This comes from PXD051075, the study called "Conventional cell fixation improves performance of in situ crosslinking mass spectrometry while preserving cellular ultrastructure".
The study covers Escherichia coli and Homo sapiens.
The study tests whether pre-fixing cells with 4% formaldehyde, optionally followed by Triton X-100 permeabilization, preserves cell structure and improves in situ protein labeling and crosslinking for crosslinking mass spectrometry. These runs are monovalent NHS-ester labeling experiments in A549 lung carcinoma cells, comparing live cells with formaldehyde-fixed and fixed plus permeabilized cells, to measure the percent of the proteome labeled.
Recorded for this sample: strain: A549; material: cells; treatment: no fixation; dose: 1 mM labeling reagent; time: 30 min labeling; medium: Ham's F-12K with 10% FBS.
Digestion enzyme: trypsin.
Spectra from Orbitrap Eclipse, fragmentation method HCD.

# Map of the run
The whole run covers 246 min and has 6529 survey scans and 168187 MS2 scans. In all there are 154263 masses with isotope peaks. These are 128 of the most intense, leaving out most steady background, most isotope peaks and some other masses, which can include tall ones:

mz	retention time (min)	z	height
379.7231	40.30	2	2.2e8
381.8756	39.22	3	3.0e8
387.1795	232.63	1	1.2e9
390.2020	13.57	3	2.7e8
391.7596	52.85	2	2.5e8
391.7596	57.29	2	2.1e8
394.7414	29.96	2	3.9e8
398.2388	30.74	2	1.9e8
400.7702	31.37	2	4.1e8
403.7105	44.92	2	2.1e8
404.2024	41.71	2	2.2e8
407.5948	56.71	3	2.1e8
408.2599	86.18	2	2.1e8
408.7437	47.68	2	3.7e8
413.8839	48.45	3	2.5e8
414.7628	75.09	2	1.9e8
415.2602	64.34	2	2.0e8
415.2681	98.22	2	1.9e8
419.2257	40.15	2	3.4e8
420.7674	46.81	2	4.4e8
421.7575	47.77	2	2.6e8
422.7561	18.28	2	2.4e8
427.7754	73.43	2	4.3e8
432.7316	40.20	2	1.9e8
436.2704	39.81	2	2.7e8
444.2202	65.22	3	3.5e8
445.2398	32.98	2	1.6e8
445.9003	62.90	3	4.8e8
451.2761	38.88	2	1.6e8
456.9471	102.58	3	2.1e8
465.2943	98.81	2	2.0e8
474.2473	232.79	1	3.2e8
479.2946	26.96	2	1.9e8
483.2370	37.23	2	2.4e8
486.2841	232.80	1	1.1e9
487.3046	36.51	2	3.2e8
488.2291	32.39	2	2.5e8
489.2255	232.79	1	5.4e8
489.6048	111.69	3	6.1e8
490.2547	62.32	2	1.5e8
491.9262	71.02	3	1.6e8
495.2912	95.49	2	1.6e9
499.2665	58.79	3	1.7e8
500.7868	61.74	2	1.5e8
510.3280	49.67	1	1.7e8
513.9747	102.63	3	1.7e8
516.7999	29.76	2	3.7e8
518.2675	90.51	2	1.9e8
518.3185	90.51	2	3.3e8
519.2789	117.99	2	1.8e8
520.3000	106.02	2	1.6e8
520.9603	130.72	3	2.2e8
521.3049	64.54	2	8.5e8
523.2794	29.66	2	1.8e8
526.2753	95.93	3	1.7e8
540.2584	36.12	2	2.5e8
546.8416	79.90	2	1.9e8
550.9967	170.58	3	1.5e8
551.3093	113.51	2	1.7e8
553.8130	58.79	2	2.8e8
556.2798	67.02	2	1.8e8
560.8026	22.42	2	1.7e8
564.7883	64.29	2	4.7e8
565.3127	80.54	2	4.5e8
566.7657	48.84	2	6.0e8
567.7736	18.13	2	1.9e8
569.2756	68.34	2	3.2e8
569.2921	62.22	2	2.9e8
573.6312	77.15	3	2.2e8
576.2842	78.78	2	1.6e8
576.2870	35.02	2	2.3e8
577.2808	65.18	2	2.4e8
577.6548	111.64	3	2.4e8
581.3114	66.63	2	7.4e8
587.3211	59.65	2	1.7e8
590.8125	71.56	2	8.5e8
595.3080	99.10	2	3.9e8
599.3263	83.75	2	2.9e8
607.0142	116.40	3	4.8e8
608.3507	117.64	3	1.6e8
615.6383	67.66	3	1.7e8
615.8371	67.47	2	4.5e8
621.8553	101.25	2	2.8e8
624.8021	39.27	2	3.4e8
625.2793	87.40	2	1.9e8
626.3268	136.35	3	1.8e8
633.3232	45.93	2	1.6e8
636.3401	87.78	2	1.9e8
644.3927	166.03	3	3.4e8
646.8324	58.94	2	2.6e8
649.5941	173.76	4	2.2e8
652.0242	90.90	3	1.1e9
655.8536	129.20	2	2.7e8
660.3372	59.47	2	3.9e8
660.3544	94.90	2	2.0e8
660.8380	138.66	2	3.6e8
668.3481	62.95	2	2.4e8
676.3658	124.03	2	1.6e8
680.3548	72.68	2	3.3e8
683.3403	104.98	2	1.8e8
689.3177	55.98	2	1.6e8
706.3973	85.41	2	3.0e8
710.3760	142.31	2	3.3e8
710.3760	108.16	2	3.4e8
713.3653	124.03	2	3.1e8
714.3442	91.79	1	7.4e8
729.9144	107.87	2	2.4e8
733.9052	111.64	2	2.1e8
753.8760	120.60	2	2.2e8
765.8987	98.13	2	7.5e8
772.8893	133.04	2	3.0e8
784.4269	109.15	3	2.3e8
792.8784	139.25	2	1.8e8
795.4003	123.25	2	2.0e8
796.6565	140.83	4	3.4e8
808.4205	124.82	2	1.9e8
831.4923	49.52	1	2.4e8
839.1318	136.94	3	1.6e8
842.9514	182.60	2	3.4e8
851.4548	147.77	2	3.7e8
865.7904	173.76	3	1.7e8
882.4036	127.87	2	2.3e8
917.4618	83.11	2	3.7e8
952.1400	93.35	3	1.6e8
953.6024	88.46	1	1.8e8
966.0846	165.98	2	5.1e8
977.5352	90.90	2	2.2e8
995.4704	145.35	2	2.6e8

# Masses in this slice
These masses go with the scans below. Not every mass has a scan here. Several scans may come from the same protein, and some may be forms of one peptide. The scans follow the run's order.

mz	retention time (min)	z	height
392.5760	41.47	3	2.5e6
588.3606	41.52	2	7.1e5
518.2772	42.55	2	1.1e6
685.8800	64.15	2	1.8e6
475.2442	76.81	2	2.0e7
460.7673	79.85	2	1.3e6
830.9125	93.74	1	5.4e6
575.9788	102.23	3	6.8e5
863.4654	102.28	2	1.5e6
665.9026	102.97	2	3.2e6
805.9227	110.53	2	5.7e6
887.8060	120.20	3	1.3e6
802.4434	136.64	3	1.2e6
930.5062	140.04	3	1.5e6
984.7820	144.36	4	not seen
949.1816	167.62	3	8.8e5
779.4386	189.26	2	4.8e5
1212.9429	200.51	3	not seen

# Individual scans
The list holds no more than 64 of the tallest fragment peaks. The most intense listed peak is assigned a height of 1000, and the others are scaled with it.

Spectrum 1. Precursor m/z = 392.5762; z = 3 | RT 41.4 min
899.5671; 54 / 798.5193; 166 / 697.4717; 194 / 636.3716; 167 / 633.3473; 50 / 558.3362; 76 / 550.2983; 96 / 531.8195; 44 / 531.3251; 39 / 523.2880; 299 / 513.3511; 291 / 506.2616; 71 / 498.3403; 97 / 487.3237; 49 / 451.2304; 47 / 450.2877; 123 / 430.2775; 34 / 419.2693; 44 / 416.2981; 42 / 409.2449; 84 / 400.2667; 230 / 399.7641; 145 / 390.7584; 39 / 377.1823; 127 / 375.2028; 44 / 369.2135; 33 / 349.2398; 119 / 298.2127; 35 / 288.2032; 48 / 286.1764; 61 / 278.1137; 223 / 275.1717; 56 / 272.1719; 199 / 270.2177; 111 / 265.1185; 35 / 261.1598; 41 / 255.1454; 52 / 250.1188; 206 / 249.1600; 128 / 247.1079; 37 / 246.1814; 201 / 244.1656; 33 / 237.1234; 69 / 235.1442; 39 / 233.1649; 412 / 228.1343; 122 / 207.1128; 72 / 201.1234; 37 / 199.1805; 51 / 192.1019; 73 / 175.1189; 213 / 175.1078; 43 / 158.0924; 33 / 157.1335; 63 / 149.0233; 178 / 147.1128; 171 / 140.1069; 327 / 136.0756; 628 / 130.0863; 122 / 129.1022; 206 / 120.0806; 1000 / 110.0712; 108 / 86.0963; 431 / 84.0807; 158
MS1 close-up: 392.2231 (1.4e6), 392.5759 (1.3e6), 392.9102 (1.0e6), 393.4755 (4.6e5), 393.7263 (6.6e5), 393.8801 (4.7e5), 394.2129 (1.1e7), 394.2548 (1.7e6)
ID: IYTTK(+56.03)IKPR
Reliability: high
Annotation: 136.08: imm. Y, 86.10: imm. L/I, 513.35: y4, 400.27: y3, 175.12: y1, 272.17: y2, 697.47: y5, 798.52: y6, 84.08: imm. K-NH3, 399.76: y6^2, 249.16: a2, 450.29: y7^2, 349.24: y5^2, 899.57: y7, 255.15: y2-NH3, 531.82: y8^2, 390.76: y6-H2O^2, 158.09: y1-NH3

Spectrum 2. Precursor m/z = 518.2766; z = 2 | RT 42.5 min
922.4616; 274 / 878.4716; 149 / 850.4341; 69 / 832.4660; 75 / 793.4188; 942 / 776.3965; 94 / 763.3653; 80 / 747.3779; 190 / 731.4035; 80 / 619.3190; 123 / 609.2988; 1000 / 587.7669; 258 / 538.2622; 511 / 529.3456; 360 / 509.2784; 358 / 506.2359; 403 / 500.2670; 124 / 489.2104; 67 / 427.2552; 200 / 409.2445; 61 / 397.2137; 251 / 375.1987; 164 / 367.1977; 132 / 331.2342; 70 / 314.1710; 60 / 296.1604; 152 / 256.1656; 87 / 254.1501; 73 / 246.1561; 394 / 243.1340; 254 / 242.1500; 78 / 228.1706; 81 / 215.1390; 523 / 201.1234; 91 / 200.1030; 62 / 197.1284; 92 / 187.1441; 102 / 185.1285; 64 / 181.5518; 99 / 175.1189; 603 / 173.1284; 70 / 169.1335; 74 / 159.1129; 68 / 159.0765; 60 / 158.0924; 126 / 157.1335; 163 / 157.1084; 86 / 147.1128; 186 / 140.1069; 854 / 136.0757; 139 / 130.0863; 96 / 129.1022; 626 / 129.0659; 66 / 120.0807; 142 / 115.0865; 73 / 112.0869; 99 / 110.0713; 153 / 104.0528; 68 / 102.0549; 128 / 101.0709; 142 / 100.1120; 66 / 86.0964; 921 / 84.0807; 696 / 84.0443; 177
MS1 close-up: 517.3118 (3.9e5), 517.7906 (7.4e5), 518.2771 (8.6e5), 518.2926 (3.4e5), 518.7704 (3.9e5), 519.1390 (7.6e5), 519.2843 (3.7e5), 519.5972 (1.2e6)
ID: LEK(+56.03)AYEAR
Reliability: high
Annotation: 609.30: y5, 793.42: y6, 86.10: imm. L/I, 175.12: y1, 215.14: a2, 538.26: y4, 246.16: y2, 922.46: y7, 243.13: b2, 397.21: y6^2, 427.26: b3, 84.04: imm. E-H2O, 375.20: y3, 296.16: int(EK(+56.03)-H2O), 136.08: imm. Y, 102.05: imm. E, 158.09: y1-NH3, 112.09: imm. R-NH3, 776.40: y6-NH3, 256.17: int(K(+56.03)A), 157.11: y1-H2O, 228.17: int(K(+56.03)A-CO), 409.24: b3-H2O, 314.17: int(EK(+56.03))

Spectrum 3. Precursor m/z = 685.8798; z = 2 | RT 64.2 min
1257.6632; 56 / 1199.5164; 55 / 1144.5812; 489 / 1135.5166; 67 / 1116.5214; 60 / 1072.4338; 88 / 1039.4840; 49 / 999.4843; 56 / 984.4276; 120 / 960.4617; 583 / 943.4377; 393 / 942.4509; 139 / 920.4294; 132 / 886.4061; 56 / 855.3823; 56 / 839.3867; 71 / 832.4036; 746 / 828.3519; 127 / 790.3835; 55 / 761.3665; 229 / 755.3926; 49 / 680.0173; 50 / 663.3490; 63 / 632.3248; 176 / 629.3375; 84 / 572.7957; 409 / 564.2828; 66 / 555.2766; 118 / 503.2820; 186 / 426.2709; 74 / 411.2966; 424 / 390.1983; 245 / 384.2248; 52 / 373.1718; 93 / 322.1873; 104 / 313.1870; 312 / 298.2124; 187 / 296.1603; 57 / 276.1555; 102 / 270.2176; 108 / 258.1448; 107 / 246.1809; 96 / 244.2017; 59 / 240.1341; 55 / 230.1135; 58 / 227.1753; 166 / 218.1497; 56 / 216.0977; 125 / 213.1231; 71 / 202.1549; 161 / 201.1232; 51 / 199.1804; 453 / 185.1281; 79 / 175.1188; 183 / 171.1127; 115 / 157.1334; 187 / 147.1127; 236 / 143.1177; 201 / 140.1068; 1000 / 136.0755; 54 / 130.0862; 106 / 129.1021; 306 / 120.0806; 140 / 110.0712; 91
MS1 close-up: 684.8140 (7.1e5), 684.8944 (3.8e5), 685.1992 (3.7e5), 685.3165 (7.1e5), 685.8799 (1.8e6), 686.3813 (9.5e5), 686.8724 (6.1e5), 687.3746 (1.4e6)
ID: ILK(+56.03)QAEELNEK
Reliability: high
Annotation: 832.40: y7, 960.46: y8, 1144.58: y9, 199.18: a2, 411.30: b3, 572.80: y9^2, 943.44: y8-NH3, 313.19: int(K(+56.03)Q), 129.10: y1-H2O, 390.20: y3, 147.11: y1, 761.37: y6, 298.21: int(LK(+56.03)), 503.28: y4, 632.32: y5, 227.18: b2, 942.45: y8-H2O, 270.22: int(LK(+56.03)-CO), 258.14: y2-H2O, 130.09: y1-NH3, 276.16: y2, 373.17: y3-NH3, 629.34: y10^2, 426.27: int(LK(+56.03)Q), 564.28: y9-NH3^2, 1257.66: y10, 384.22: int(K(+56.03)QA)

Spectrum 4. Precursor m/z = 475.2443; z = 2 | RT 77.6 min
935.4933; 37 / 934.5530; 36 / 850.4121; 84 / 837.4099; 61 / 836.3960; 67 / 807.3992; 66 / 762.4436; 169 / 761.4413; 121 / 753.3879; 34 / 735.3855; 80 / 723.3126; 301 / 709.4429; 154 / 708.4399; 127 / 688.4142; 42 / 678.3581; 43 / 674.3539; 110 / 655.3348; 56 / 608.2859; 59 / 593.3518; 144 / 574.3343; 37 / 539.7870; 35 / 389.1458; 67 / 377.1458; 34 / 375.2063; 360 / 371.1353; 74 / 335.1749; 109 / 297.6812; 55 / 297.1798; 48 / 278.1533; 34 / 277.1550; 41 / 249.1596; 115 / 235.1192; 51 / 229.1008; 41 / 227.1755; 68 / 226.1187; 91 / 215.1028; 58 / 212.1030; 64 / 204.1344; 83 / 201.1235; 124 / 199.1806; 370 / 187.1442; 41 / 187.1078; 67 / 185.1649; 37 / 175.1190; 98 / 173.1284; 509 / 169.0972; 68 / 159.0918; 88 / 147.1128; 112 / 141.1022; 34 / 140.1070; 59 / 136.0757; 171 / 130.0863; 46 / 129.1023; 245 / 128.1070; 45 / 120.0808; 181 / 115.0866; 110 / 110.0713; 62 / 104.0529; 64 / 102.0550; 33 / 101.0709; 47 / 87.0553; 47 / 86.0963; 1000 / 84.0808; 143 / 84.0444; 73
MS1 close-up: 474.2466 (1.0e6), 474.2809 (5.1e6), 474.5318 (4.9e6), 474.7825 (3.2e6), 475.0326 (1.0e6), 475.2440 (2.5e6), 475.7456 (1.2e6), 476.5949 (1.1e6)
ID: LIDSWMGK
Reliability: very high
Annotation: 86.10: imm. L/I, 199.18: a2, 723.31: y6, 129.10: y1-H2O, 84.08: imm. K-NH3, 147.11: y1, 335.17: y3, 159.09: imm. W, 204.13: y2, 371.14: int(DSW-H2O), 227.18: b2, 187.11: y2-NH3, 389.15: int(DSW), 836.40: y7, 104.05: imm. M, 608.29: y5, 130.09: y1-NH3

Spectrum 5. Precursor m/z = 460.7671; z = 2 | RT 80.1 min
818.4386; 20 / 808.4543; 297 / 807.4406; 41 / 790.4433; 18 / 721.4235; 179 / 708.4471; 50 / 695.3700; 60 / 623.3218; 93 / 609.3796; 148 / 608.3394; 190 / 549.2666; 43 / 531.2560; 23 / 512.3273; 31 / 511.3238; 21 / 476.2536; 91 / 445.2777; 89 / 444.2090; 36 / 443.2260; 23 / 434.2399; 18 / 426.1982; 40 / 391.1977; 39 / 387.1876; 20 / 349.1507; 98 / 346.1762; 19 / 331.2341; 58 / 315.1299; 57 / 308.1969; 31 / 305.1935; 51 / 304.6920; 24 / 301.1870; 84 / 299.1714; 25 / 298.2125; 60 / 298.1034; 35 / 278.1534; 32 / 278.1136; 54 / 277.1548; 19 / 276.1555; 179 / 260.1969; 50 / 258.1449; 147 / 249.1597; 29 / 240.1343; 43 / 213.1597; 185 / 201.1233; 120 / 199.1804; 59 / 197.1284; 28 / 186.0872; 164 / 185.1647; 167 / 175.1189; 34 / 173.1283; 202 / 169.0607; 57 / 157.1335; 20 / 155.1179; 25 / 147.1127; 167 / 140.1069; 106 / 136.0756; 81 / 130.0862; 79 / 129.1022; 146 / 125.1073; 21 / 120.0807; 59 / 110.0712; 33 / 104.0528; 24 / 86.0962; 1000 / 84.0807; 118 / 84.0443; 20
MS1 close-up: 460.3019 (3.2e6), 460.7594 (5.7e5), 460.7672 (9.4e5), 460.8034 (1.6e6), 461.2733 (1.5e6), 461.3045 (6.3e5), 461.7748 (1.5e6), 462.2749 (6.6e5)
ID: IK(+56.03)FPTMK
Reliability: moderate
Annotation: 86.10: imm. L/I, 147.11: y1, 129.10: y1-H2O, 84.08: imm. K-NH3, 623.32: y5, 476.25: y4, 445.28: b3, 130.09: y1-NH3, 298.21: b2, 120.08: imm. F, 807.44: y6, 278.15: y2, 104.05: imm. M, 346.18: int(FPT)

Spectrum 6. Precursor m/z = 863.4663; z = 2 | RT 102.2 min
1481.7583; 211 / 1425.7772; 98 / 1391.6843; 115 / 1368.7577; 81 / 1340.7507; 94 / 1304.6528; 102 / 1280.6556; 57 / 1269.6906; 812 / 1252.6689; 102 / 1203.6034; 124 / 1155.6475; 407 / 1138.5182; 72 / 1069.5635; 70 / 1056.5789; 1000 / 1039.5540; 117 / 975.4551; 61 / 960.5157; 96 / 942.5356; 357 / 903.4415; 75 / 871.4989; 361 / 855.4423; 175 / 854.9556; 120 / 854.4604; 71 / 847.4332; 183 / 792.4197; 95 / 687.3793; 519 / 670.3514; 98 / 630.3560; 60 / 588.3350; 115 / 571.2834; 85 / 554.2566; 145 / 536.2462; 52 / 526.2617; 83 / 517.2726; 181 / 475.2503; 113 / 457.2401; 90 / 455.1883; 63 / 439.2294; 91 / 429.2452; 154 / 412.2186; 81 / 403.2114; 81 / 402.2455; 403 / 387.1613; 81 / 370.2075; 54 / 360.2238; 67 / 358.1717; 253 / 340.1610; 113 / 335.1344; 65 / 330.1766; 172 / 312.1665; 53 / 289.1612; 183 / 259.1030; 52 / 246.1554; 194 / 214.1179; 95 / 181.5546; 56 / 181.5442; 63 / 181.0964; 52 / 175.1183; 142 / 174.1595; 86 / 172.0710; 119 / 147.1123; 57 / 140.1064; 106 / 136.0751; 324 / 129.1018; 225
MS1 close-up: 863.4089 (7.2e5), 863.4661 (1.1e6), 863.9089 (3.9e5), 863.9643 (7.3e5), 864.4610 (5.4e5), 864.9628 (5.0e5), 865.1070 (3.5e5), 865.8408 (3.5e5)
ID: VGGSGVNVNAK(+56.03)GLDLGGR
Reliability: high
Annotation: 1056.58: y10, 1269.69: y12, 687.38: y7, 1155.65: y11, 402.25: y4, 871.50: y8, 942.54: y9, 358.17: b5, 129.10: a2, 289.16: y3, 517.27: y5, 330.18: a5, 429.25: a6, 554.26: b7-NH3, 175.12: y1, 854.96: prec-NH3^2, 1039.55: b11, 340.16: b5-H2O, 1252.67: y12-NH3, 670.35: b8, 1425.78: y14, 214.12: b3, 439.23: b6-H2O, 457.24: b6, 571.28: b7, 1368.76: y13, 854.46: prec-H2O^2, 630.36: y6, 370.21: int(NAK(+56.03)), 259.10: int(GGSG)

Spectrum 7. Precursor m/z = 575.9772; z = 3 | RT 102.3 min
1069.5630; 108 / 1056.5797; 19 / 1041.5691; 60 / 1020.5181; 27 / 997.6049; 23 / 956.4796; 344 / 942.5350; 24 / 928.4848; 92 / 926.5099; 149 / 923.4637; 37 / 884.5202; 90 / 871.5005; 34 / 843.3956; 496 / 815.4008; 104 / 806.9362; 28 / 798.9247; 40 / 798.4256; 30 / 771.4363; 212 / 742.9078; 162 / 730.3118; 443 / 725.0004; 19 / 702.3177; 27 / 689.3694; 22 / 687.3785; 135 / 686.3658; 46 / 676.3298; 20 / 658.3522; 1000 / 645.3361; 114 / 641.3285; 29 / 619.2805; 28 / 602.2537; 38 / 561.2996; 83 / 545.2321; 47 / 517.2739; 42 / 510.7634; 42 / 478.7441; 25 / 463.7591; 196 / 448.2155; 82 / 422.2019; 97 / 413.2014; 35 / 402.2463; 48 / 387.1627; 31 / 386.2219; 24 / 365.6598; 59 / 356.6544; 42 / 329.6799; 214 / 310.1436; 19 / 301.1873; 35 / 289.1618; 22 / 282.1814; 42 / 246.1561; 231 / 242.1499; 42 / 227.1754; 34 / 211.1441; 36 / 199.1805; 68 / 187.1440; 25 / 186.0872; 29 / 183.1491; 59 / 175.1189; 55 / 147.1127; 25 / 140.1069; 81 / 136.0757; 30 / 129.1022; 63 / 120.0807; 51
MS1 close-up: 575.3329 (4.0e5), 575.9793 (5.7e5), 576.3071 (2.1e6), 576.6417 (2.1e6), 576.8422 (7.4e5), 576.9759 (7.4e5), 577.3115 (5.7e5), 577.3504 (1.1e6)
ID: VGGSGVNVNAK(+56.03)GLDLGGR
Reliability: low
Annotation: 687.38: y7, 129.10: a2, 175.12: y1, 402.25: y4, 517.27: y5, 871.50: y8, 942.54: y9, 289.16: y3, 1056.58: y10

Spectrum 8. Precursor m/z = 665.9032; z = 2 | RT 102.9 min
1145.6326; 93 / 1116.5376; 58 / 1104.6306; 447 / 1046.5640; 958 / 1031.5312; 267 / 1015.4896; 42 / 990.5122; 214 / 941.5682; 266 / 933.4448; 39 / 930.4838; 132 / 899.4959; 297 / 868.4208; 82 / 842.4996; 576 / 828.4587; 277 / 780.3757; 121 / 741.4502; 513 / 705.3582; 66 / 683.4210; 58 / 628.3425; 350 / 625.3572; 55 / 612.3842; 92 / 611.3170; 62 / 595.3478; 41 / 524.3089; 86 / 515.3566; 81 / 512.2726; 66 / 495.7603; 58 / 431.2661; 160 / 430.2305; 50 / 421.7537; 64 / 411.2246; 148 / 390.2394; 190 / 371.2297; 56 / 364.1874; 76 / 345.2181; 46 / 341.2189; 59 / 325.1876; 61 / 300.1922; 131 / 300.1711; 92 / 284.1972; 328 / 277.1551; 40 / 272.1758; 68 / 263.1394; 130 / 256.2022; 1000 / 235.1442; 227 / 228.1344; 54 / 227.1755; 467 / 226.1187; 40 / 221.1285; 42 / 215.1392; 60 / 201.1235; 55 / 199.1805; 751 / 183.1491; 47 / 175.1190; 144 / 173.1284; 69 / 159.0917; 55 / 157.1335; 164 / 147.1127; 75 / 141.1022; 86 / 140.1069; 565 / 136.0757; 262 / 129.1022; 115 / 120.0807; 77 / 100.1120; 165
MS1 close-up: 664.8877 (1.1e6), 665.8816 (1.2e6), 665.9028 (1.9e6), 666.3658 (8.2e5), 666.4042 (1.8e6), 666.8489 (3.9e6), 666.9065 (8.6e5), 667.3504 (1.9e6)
ID: LIYVTPEK(+56.03)IAK
Reliability: high
Annotation: 199.18: a2, 842.50: y7, 741.45: y6, 227.18: b2, 1104.63: y9, 941.57: y8, 136.08: imm. Y, 390.24: b3, 411.22: int(PEK(+56.03)), 129.10: y1-H2O, 524.31: int(PEK(+56.03)I), 515.36: y4, 364.19: int(YVT), 147.11: y1, 512.27: int(TPEK(+56.03)), 421.75: y7^2, 371.23: y6^2, 201.12: y2-NH3, 595.35: int(PEK(+56.03)IA)

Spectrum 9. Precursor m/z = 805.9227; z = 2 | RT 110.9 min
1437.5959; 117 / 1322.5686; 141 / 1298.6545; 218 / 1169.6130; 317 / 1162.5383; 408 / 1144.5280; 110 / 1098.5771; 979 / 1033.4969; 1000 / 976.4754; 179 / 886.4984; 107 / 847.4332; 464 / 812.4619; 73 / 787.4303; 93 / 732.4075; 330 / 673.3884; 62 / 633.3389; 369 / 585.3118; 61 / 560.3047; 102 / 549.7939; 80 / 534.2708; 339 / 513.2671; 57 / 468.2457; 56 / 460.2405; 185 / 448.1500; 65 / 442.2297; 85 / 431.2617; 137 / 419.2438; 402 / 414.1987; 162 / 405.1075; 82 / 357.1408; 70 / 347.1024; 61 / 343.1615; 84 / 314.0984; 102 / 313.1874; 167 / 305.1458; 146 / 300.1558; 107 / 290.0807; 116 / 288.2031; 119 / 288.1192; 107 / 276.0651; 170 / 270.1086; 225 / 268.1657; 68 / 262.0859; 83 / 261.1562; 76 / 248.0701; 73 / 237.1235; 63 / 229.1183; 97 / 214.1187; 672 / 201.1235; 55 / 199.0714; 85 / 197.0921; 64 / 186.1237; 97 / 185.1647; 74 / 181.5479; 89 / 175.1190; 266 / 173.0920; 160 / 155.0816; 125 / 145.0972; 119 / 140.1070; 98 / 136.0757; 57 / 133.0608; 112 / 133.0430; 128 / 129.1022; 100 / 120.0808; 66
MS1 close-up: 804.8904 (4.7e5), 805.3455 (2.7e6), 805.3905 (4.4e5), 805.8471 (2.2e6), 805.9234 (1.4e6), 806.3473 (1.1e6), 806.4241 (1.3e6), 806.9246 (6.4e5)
ID: VNVEAPDVNLEGLGGK
Reliability: very high
Annotation: 1098.58: y11, 214.12: b2, 1169.61: y12, 1298.65: y13, 313.19: b3, 414.20: int(NVEA), 431.26: y5, 886.50: y9, 300.16: int(VEA), 560.30: y6, 129.10: y1-H2O, 186.12: a2, 787.43: y8, 442.23: b4, 343.16: int(NVE), 549.79: y11^2, 261.16: y3, 197.09: b2-NH3, 673.39: y7, 585.31: y12^2, 513.27: b5
Likely interfering peptide: ATDC(+57.02)EGEDVVDMLR (2+, m/z 805.35): 173.09: b2, 175.12: y1, 288.12: b3, 288.20: y2, 419.24: y3, 448.15: b4, 534.27: y4, 633.34: y5, 732.41: y6, 847.43: y7, 976.48: y8, 1033.50: y9, 1162.54: y10, 1322.57: y11, 1437.60: y12

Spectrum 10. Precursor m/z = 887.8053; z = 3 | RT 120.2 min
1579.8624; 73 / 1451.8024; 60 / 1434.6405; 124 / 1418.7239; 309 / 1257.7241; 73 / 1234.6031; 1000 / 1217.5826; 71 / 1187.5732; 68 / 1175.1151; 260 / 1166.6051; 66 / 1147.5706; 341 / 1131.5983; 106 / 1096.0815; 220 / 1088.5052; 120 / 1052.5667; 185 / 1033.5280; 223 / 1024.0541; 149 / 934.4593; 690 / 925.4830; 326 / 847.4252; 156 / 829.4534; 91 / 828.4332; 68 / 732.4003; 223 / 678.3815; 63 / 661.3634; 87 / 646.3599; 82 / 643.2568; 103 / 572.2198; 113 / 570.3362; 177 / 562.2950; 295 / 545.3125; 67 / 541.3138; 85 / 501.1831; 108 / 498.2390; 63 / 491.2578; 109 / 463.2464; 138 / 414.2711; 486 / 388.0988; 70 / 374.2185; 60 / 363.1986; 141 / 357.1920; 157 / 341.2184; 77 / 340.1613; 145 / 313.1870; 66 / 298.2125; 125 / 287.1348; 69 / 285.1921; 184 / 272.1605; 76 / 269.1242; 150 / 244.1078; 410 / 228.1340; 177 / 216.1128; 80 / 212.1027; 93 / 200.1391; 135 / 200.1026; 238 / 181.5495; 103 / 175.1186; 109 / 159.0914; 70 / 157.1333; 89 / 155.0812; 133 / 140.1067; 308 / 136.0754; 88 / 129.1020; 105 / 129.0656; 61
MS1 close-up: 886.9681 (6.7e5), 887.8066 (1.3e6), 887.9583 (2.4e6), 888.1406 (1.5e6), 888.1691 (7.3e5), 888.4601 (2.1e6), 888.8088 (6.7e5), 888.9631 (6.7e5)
ID: AGAISASGPELQGAGHSK(+56.03)LQVTMPGIK
Reliability: high
Annotation: 414.27: y4, 1175.12: y23^2, 200.10: b3, 1096.08: y21^2, 1052.57: y20^2, 285.19: a4, 1024.05: y19^2, 1131.60: y22^2, 129.10: y1-H2O, 646.36: y6, 341.22: int(LQV), 272.16: int(AIS), 1579.86: y15, 1257.72: y11, 545.31: y5, 1166.61: y23-NH3^2, 313.19: b4, 129.07: b2, 1451.80: y13

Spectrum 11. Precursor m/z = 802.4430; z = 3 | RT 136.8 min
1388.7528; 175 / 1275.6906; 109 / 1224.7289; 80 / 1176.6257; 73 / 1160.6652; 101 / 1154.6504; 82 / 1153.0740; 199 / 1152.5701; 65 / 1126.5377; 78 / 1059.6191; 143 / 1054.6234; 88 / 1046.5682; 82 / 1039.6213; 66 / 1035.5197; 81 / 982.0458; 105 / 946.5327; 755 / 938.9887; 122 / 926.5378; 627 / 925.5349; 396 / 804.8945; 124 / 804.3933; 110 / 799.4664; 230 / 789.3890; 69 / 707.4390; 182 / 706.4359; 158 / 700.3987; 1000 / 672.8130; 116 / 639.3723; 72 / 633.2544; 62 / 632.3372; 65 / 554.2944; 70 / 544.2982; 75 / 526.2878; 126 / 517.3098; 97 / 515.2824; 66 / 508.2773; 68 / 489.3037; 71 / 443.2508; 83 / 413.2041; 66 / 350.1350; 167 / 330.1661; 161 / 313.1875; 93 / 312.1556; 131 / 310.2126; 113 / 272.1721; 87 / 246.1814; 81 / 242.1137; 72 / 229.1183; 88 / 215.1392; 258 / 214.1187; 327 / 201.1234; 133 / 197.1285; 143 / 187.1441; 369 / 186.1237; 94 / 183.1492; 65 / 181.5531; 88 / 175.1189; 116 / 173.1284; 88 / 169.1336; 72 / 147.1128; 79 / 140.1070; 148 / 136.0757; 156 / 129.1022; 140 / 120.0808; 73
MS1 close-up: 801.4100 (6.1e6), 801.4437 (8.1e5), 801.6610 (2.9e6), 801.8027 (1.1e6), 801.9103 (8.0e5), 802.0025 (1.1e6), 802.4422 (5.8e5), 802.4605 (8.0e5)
ID: VNVEAPDVNLEGLGGK(+56.03)LKGPDVK at M+1
Reliability: very low
Next best: VNVEAPDVNLEGLGGKLK(+56.03)GPDVK at M+1, very low
Same sequence; the site is what is uncertain.
Annotation (top candidate): 946.53: y18^2, 214.12: b2, 129.10: y1-H2O, 982.05: y19^2, 186.12: a2, 313.19: b3, 1054.62: y10, 1046.57: y20^2, 246.18: y2, 1224.73: y12, 147.11: y1, 515.28: y5

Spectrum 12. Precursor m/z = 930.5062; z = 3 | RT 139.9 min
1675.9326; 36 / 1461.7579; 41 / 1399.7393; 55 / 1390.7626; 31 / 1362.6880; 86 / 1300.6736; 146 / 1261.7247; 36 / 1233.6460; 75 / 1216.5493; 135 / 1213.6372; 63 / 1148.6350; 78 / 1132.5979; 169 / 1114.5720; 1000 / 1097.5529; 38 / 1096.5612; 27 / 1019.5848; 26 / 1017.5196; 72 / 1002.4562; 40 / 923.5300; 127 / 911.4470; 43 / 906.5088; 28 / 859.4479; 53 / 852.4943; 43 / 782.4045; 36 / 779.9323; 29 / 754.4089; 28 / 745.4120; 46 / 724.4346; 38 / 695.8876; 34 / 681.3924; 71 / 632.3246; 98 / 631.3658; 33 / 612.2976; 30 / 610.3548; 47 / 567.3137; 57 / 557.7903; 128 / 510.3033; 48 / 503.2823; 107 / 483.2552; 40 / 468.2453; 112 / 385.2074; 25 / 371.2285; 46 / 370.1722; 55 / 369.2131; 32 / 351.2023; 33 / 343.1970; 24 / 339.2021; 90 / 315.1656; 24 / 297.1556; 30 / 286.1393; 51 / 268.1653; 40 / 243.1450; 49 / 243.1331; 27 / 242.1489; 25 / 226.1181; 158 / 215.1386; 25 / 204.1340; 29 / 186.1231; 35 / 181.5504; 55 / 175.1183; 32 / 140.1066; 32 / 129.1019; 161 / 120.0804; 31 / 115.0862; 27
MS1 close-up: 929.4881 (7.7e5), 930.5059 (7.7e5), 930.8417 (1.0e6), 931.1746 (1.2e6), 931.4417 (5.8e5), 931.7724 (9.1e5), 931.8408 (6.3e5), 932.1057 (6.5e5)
ID: GGKPGLTIQAPQLEVSVPSANIEGLEGK
Reliability: very high
Annotation: 1114.57: y11, 129.10: y1-H2O, 226.12: b3-NH3, 1300.67: y13, 557.79: y11^2, 923.53: b10, 468.25: int(PQLE), 503.28: y5, 632.32: y6, 339.20: int(PQL), 1148.64: b12, 1017.52: y10, 1213.64: y12, 567.31: int(PQLEV), 370.17: int(PSAN), 1399.74: y14, 859.45: y8, 243.15: b3, 510.30: b6, 610.35: int(PGLTIQ), 745.41: y7, 852.49: b9, 483.26: int(PSANI), 268.17: int(PGL), 724.43: b8, 1097.55: y11-NH3, 1675.93: b17, 1261.72: b13, 186.12: y2-H2O, 695.89: b14^2, 631.37: b13^2, 369.21: int(PGLT), 1390.76: b14, 612.30: int(PSANIE), 297.16: int(QAP), 779.93: b16-H2O^2, 204.13: y2, 906.51: b10-NH3, 243.13: int(LE), 1096.56: y11-H2O, 215.14: int(LT), 242.15: int(IQ), 343.20: int(TIQ), 315.17: y3-H2O
Likely interfering peptide: LDGLVETPTGYIESLPR (2+, m/z 930.49): 175.12: y1, 286.14: b3, 1132.60: y10, 1233.65: y11, 1362.69: y12, 1461.76: y13

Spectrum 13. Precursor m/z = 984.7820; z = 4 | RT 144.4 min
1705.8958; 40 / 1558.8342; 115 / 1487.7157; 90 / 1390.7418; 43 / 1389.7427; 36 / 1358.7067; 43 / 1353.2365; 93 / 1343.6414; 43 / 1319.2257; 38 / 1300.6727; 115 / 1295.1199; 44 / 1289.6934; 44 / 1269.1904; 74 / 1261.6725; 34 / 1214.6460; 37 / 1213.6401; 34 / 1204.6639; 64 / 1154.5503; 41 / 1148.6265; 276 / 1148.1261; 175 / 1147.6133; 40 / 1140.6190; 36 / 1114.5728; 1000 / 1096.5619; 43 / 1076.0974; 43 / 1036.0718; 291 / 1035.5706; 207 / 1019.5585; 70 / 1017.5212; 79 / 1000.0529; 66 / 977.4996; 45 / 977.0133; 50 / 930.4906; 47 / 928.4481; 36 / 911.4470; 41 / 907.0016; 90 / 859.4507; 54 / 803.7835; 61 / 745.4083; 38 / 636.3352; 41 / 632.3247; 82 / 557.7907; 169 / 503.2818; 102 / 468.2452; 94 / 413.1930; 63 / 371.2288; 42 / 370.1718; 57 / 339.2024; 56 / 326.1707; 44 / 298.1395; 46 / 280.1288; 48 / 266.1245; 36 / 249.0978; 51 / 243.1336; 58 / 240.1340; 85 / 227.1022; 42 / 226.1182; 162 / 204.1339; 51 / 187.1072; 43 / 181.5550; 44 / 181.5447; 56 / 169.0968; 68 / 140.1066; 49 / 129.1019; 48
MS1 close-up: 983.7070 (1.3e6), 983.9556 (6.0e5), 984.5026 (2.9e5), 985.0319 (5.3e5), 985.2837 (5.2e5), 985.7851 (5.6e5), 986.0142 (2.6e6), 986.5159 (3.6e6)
Against scan 12, the neutral mass is about 1146.60 Da heavier. Shared peaks include that scan's y6, y7, y8, y10, y11, y11^2, y12 and y13. Moved by the same mass, divided by the ion's charge: that scan's b3 to 1389.74 (b14 here), b13^2 to 1204.66 (b24^2 here), b14^2 to 1269.19 (b25^2 here).
ID: VSAPEVSVGHK(+56.03)GGKPGLTIQAPQLEVSVPSANIEGLEGK
Reliability: moderate
Next best: VSAPEVSVGHKGGK(+56.03)PGLTIQAPQLEVSVPSANIEGLEGK, very low
Same sequence; the site is what is uncertain.
Annotation (top candidate): 1114.57: y11, 1036.07: b21^2 13C, 1148.63: b23^2 13C, 1035.57: b21^2, 1148.13: b23^2, 557.79: y11^2, 226.12: int(PQ), 1300.67: y13, 503.28: y5, 468.25: int(PQLE), 1353.24: b27-H2O^2, 240.13: b3-H2O, 632.32: y6, 1017.52: y10, 1269.19: b25^2, 169.10: b2-H2O, 1000.05: b20^2, 1204.66: b24^2, 243.13: int(LE), 370.17: int(PSAN), 339.20: int(PQL), 859.45: y8, 204.13: y2, 129.10: y1-H2O, 280.13: int(APE-H2O), 930.49: y9, 298.14: int(APE), 326.17: int(PEV), 1390.74: b14 13C, 1096.56: y11-H2O, 187.11: b2, 227.10: int(PE), 1147.61: b11, 745.41: y7, 1214.65: y12 13C, 1389.74: b14, 1213.64: y12

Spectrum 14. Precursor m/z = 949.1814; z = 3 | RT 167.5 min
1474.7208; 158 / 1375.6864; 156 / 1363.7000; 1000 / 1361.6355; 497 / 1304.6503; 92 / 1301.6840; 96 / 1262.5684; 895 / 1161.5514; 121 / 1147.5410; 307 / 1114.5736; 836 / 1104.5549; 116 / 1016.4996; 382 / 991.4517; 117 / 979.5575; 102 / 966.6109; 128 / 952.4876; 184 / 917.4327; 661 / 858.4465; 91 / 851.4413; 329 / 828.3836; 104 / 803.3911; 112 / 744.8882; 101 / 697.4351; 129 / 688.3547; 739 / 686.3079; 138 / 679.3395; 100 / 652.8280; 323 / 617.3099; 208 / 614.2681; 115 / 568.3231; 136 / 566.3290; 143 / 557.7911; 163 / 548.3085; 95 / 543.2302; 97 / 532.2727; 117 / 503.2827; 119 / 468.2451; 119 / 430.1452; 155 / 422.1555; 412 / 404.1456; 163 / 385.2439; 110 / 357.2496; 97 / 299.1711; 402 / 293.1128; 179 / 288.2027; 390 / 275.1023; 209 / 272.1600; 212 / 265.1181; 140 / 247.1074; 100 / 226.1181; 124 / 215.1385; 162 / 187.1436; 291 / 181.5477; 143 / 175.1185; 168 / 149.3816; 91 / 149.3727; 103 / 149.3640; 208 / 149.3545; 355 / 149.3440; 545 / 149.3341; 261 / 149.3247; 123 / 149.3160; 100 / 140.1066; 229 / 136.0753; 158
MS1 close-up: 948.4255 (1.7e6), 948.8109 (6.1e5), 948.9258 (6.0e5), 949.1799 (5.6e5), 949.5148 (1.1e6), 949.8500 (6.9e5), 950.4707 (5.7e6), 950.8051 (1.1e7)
ID: GGK(+56.03)PGLTIQAPQLEVSVPSANIEGLEGK
Reliability: low
Annotation: 1114.57: y11, 299.17: b3, 557.79: y11^2, 566.33: b6, 503.28: y5, 979.56: b10

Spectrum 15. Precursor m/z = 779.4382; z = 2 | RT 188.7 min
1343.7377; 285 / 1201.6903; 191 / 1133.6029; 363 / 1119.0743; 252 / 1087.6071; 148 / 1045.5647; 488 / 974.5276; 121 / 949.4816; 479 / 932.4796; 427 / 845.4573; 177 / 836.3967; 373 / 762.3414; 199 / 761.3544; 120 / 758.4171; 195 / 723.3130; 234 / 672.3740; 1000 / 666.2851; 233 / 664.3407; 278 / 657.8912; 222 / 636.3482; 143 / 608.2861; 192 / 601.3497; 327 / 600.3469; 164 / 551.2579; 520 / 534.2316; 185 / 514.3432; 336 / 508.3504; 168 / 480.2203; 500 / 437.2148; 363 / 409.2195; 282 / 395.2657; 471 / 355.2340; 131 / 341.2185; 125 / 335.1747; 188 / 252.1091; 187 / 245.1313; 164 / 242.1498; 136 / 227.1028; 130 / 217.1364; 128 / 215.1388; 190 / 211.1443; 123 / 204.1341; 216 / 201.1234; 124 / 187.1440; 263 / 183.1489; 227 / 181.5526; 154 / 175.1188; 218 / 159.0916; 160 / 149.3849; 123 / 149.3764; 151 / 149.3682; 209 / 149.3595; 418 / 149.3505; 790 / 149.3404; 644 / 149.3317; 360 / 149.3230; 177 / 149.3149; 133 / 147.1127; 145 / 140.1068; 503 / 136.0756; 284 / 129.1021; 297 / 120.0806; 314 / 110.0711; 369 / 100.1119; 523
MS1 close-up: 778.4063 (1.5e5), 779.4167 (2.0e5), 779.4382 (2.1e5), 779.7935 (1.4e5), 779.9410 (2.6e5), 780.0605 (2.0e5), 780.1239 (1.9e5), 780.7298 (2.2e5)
Against scan 4, this peptide measures about 608.39 Da heavier. Shared peaks include scan 4's y1, y2, y3, y5, y6 and y7.
ID: LTPLK(+56.03)LIDSWMGK
Reliability: high
Annotation: 672.37: y11^2, 949.48: y8, 395.27: int(PLK(+56.03)), 836.40: y7, 1133.60: y9, 129.10: y1-H2O, 1343.74: y11, 187.14: a2, 723.31: y6, 204.13: y2, 608.29: y5, 215.14: b2, 335.17: y3, 508.35: int(PLK(+56.03)L), 159.09: imm. W, 147.11: y1

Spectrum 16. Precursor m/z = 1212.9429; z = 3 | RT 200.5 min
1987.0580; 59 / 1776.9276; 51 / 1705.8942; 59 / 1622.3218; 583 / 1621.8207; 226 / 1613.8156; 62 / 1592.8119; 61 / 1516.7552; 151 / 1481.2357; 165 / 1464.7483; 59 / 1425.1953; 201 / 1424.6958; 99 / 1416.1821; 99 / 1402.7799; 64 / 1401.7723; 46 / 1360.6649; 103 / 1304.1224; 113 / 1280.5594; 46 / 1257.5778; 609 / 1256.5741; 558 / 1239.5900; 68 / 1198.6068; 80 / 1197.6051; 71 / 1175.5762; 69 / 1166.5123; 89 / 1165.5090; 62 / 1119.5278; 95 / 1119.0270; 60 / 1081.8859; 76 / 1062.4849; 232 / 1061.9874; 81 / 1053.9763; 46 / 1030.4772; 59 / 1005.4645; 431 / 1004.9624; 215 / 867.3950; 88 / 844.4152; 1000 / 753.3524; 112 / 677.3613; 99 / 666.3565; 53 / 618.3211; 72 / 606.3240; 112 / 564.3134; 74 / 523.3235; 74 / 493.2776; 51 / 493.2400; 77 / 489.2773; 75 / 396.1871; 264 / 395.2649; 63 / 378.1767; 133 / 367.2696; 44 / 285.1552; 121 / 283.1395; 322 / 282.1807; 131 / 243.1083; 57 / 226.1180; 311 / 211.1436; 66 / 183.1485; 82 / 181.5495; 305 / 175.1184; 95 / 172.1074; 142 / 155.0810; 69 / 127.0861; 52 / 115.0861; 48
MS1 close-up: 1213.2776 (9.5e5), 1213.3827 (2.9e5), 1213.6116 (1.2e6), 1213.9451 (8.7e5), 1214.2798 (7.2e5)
ID: (+42.01)-AGPQPLALQLEQLLNPRPSEADPEADPEEATAAR
Reliability: high
Annotation: 844.42: y8, 1257.58: y12 13C, 1256.57: y12, 1005.46: y19^2 13C, 283.14: int(GPQ), 396.19: b4, 1004.96: y19^2, 378.18: b4-H2O, 282.18: int(PLA), 606.32: b6, 677.36: b7, 175.12: y1, 1061.99: y20^2, 493.24: b5, 489.28: y5, 523.32: int(PLALQ), 618.32: y6, 1402.78: b13 13C, 395.26: int(PLAL), 1030.48: y10, 1401.77: b13

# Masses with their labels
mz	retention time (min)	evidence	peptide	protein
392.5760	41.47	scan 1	IYTTK(+56.03)IKPR	AHNAK
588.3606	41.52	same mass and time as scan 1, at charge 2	IYTTK(+56.03)IKPR	AHNAK
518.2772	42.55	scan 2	LEK(+56.03)AYEAR	RECQL
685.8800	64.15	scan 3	ILK(+56.03)QAEELNEK	RECQL
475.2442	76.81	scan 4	LIDSWMGK	RECQL
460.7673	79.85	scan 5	IK(+56.03)FPTMK (uncertain)	AHNAK, if the peptide is right
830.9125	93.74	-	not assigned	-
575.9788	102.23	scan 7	VGGSGVNVNAK(+56.03)GLDLGGR (only a guess)	AHNAK, if the peptide is right
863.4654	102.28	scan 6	VGGSGVNVNAK(+56.03)GLDLGGR	AHNAK
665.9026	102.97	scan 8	LIYVTPEK(+56.03)IAK	RECQL
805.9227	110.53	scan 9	VNVEAPDVNLEGLGGK	AHNAK
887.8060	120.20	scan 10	AGAISASGPELQGAGHSK(+56.03)LQVTMPGIK	AHNAK
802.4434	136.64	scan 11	VNVEAPDVNLEGLGGK(+56.03)LKGPDVK at M+1 (only a guess)	AHNAK, if the peptide is right
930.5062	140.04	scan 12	GGKPGLTIQAPQLEVSVPSANIEGLEGK	AHNAK
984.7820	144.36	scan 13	VSAPEVSVGHK(+56.03)GGKPGLTIQAPQLEVSVPSANIEGLEGK (uncertain)	AHNAK, if the peptide is right
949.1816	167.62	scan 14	GGK(+56.03)PGLTIQAPQLEVSVPSANIEGLEGK (only a guess)	AHNAK, if the peptide is right
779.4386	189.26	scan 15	LTPLK(+56.03)LIDSWMGK	RECQL
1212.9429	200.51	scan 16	(+42.01)-AGPQPLALQLEQLLNPRPSEADPEADPEEATAAR	AATF

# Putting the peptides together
- Scans 1, 6, 9, 10 and 12: 5 peptides of Neuroblast differentiation-associated protein AHNAK (AHNAK, Q09666). These scans cover residues 124-132, 226-270, 342-369 and 664-679 of its 5890 residues. Scans 5, 7, 11, 13 and 14 may belong here too.
- Scans 2, 3, 4, 8 and 15: 5 peptides of ATP-dependent DNA helicase Q1 (RECQL, P46063). These scans cover residues 186-196, 204-211 and 499-522 of its 649 residues.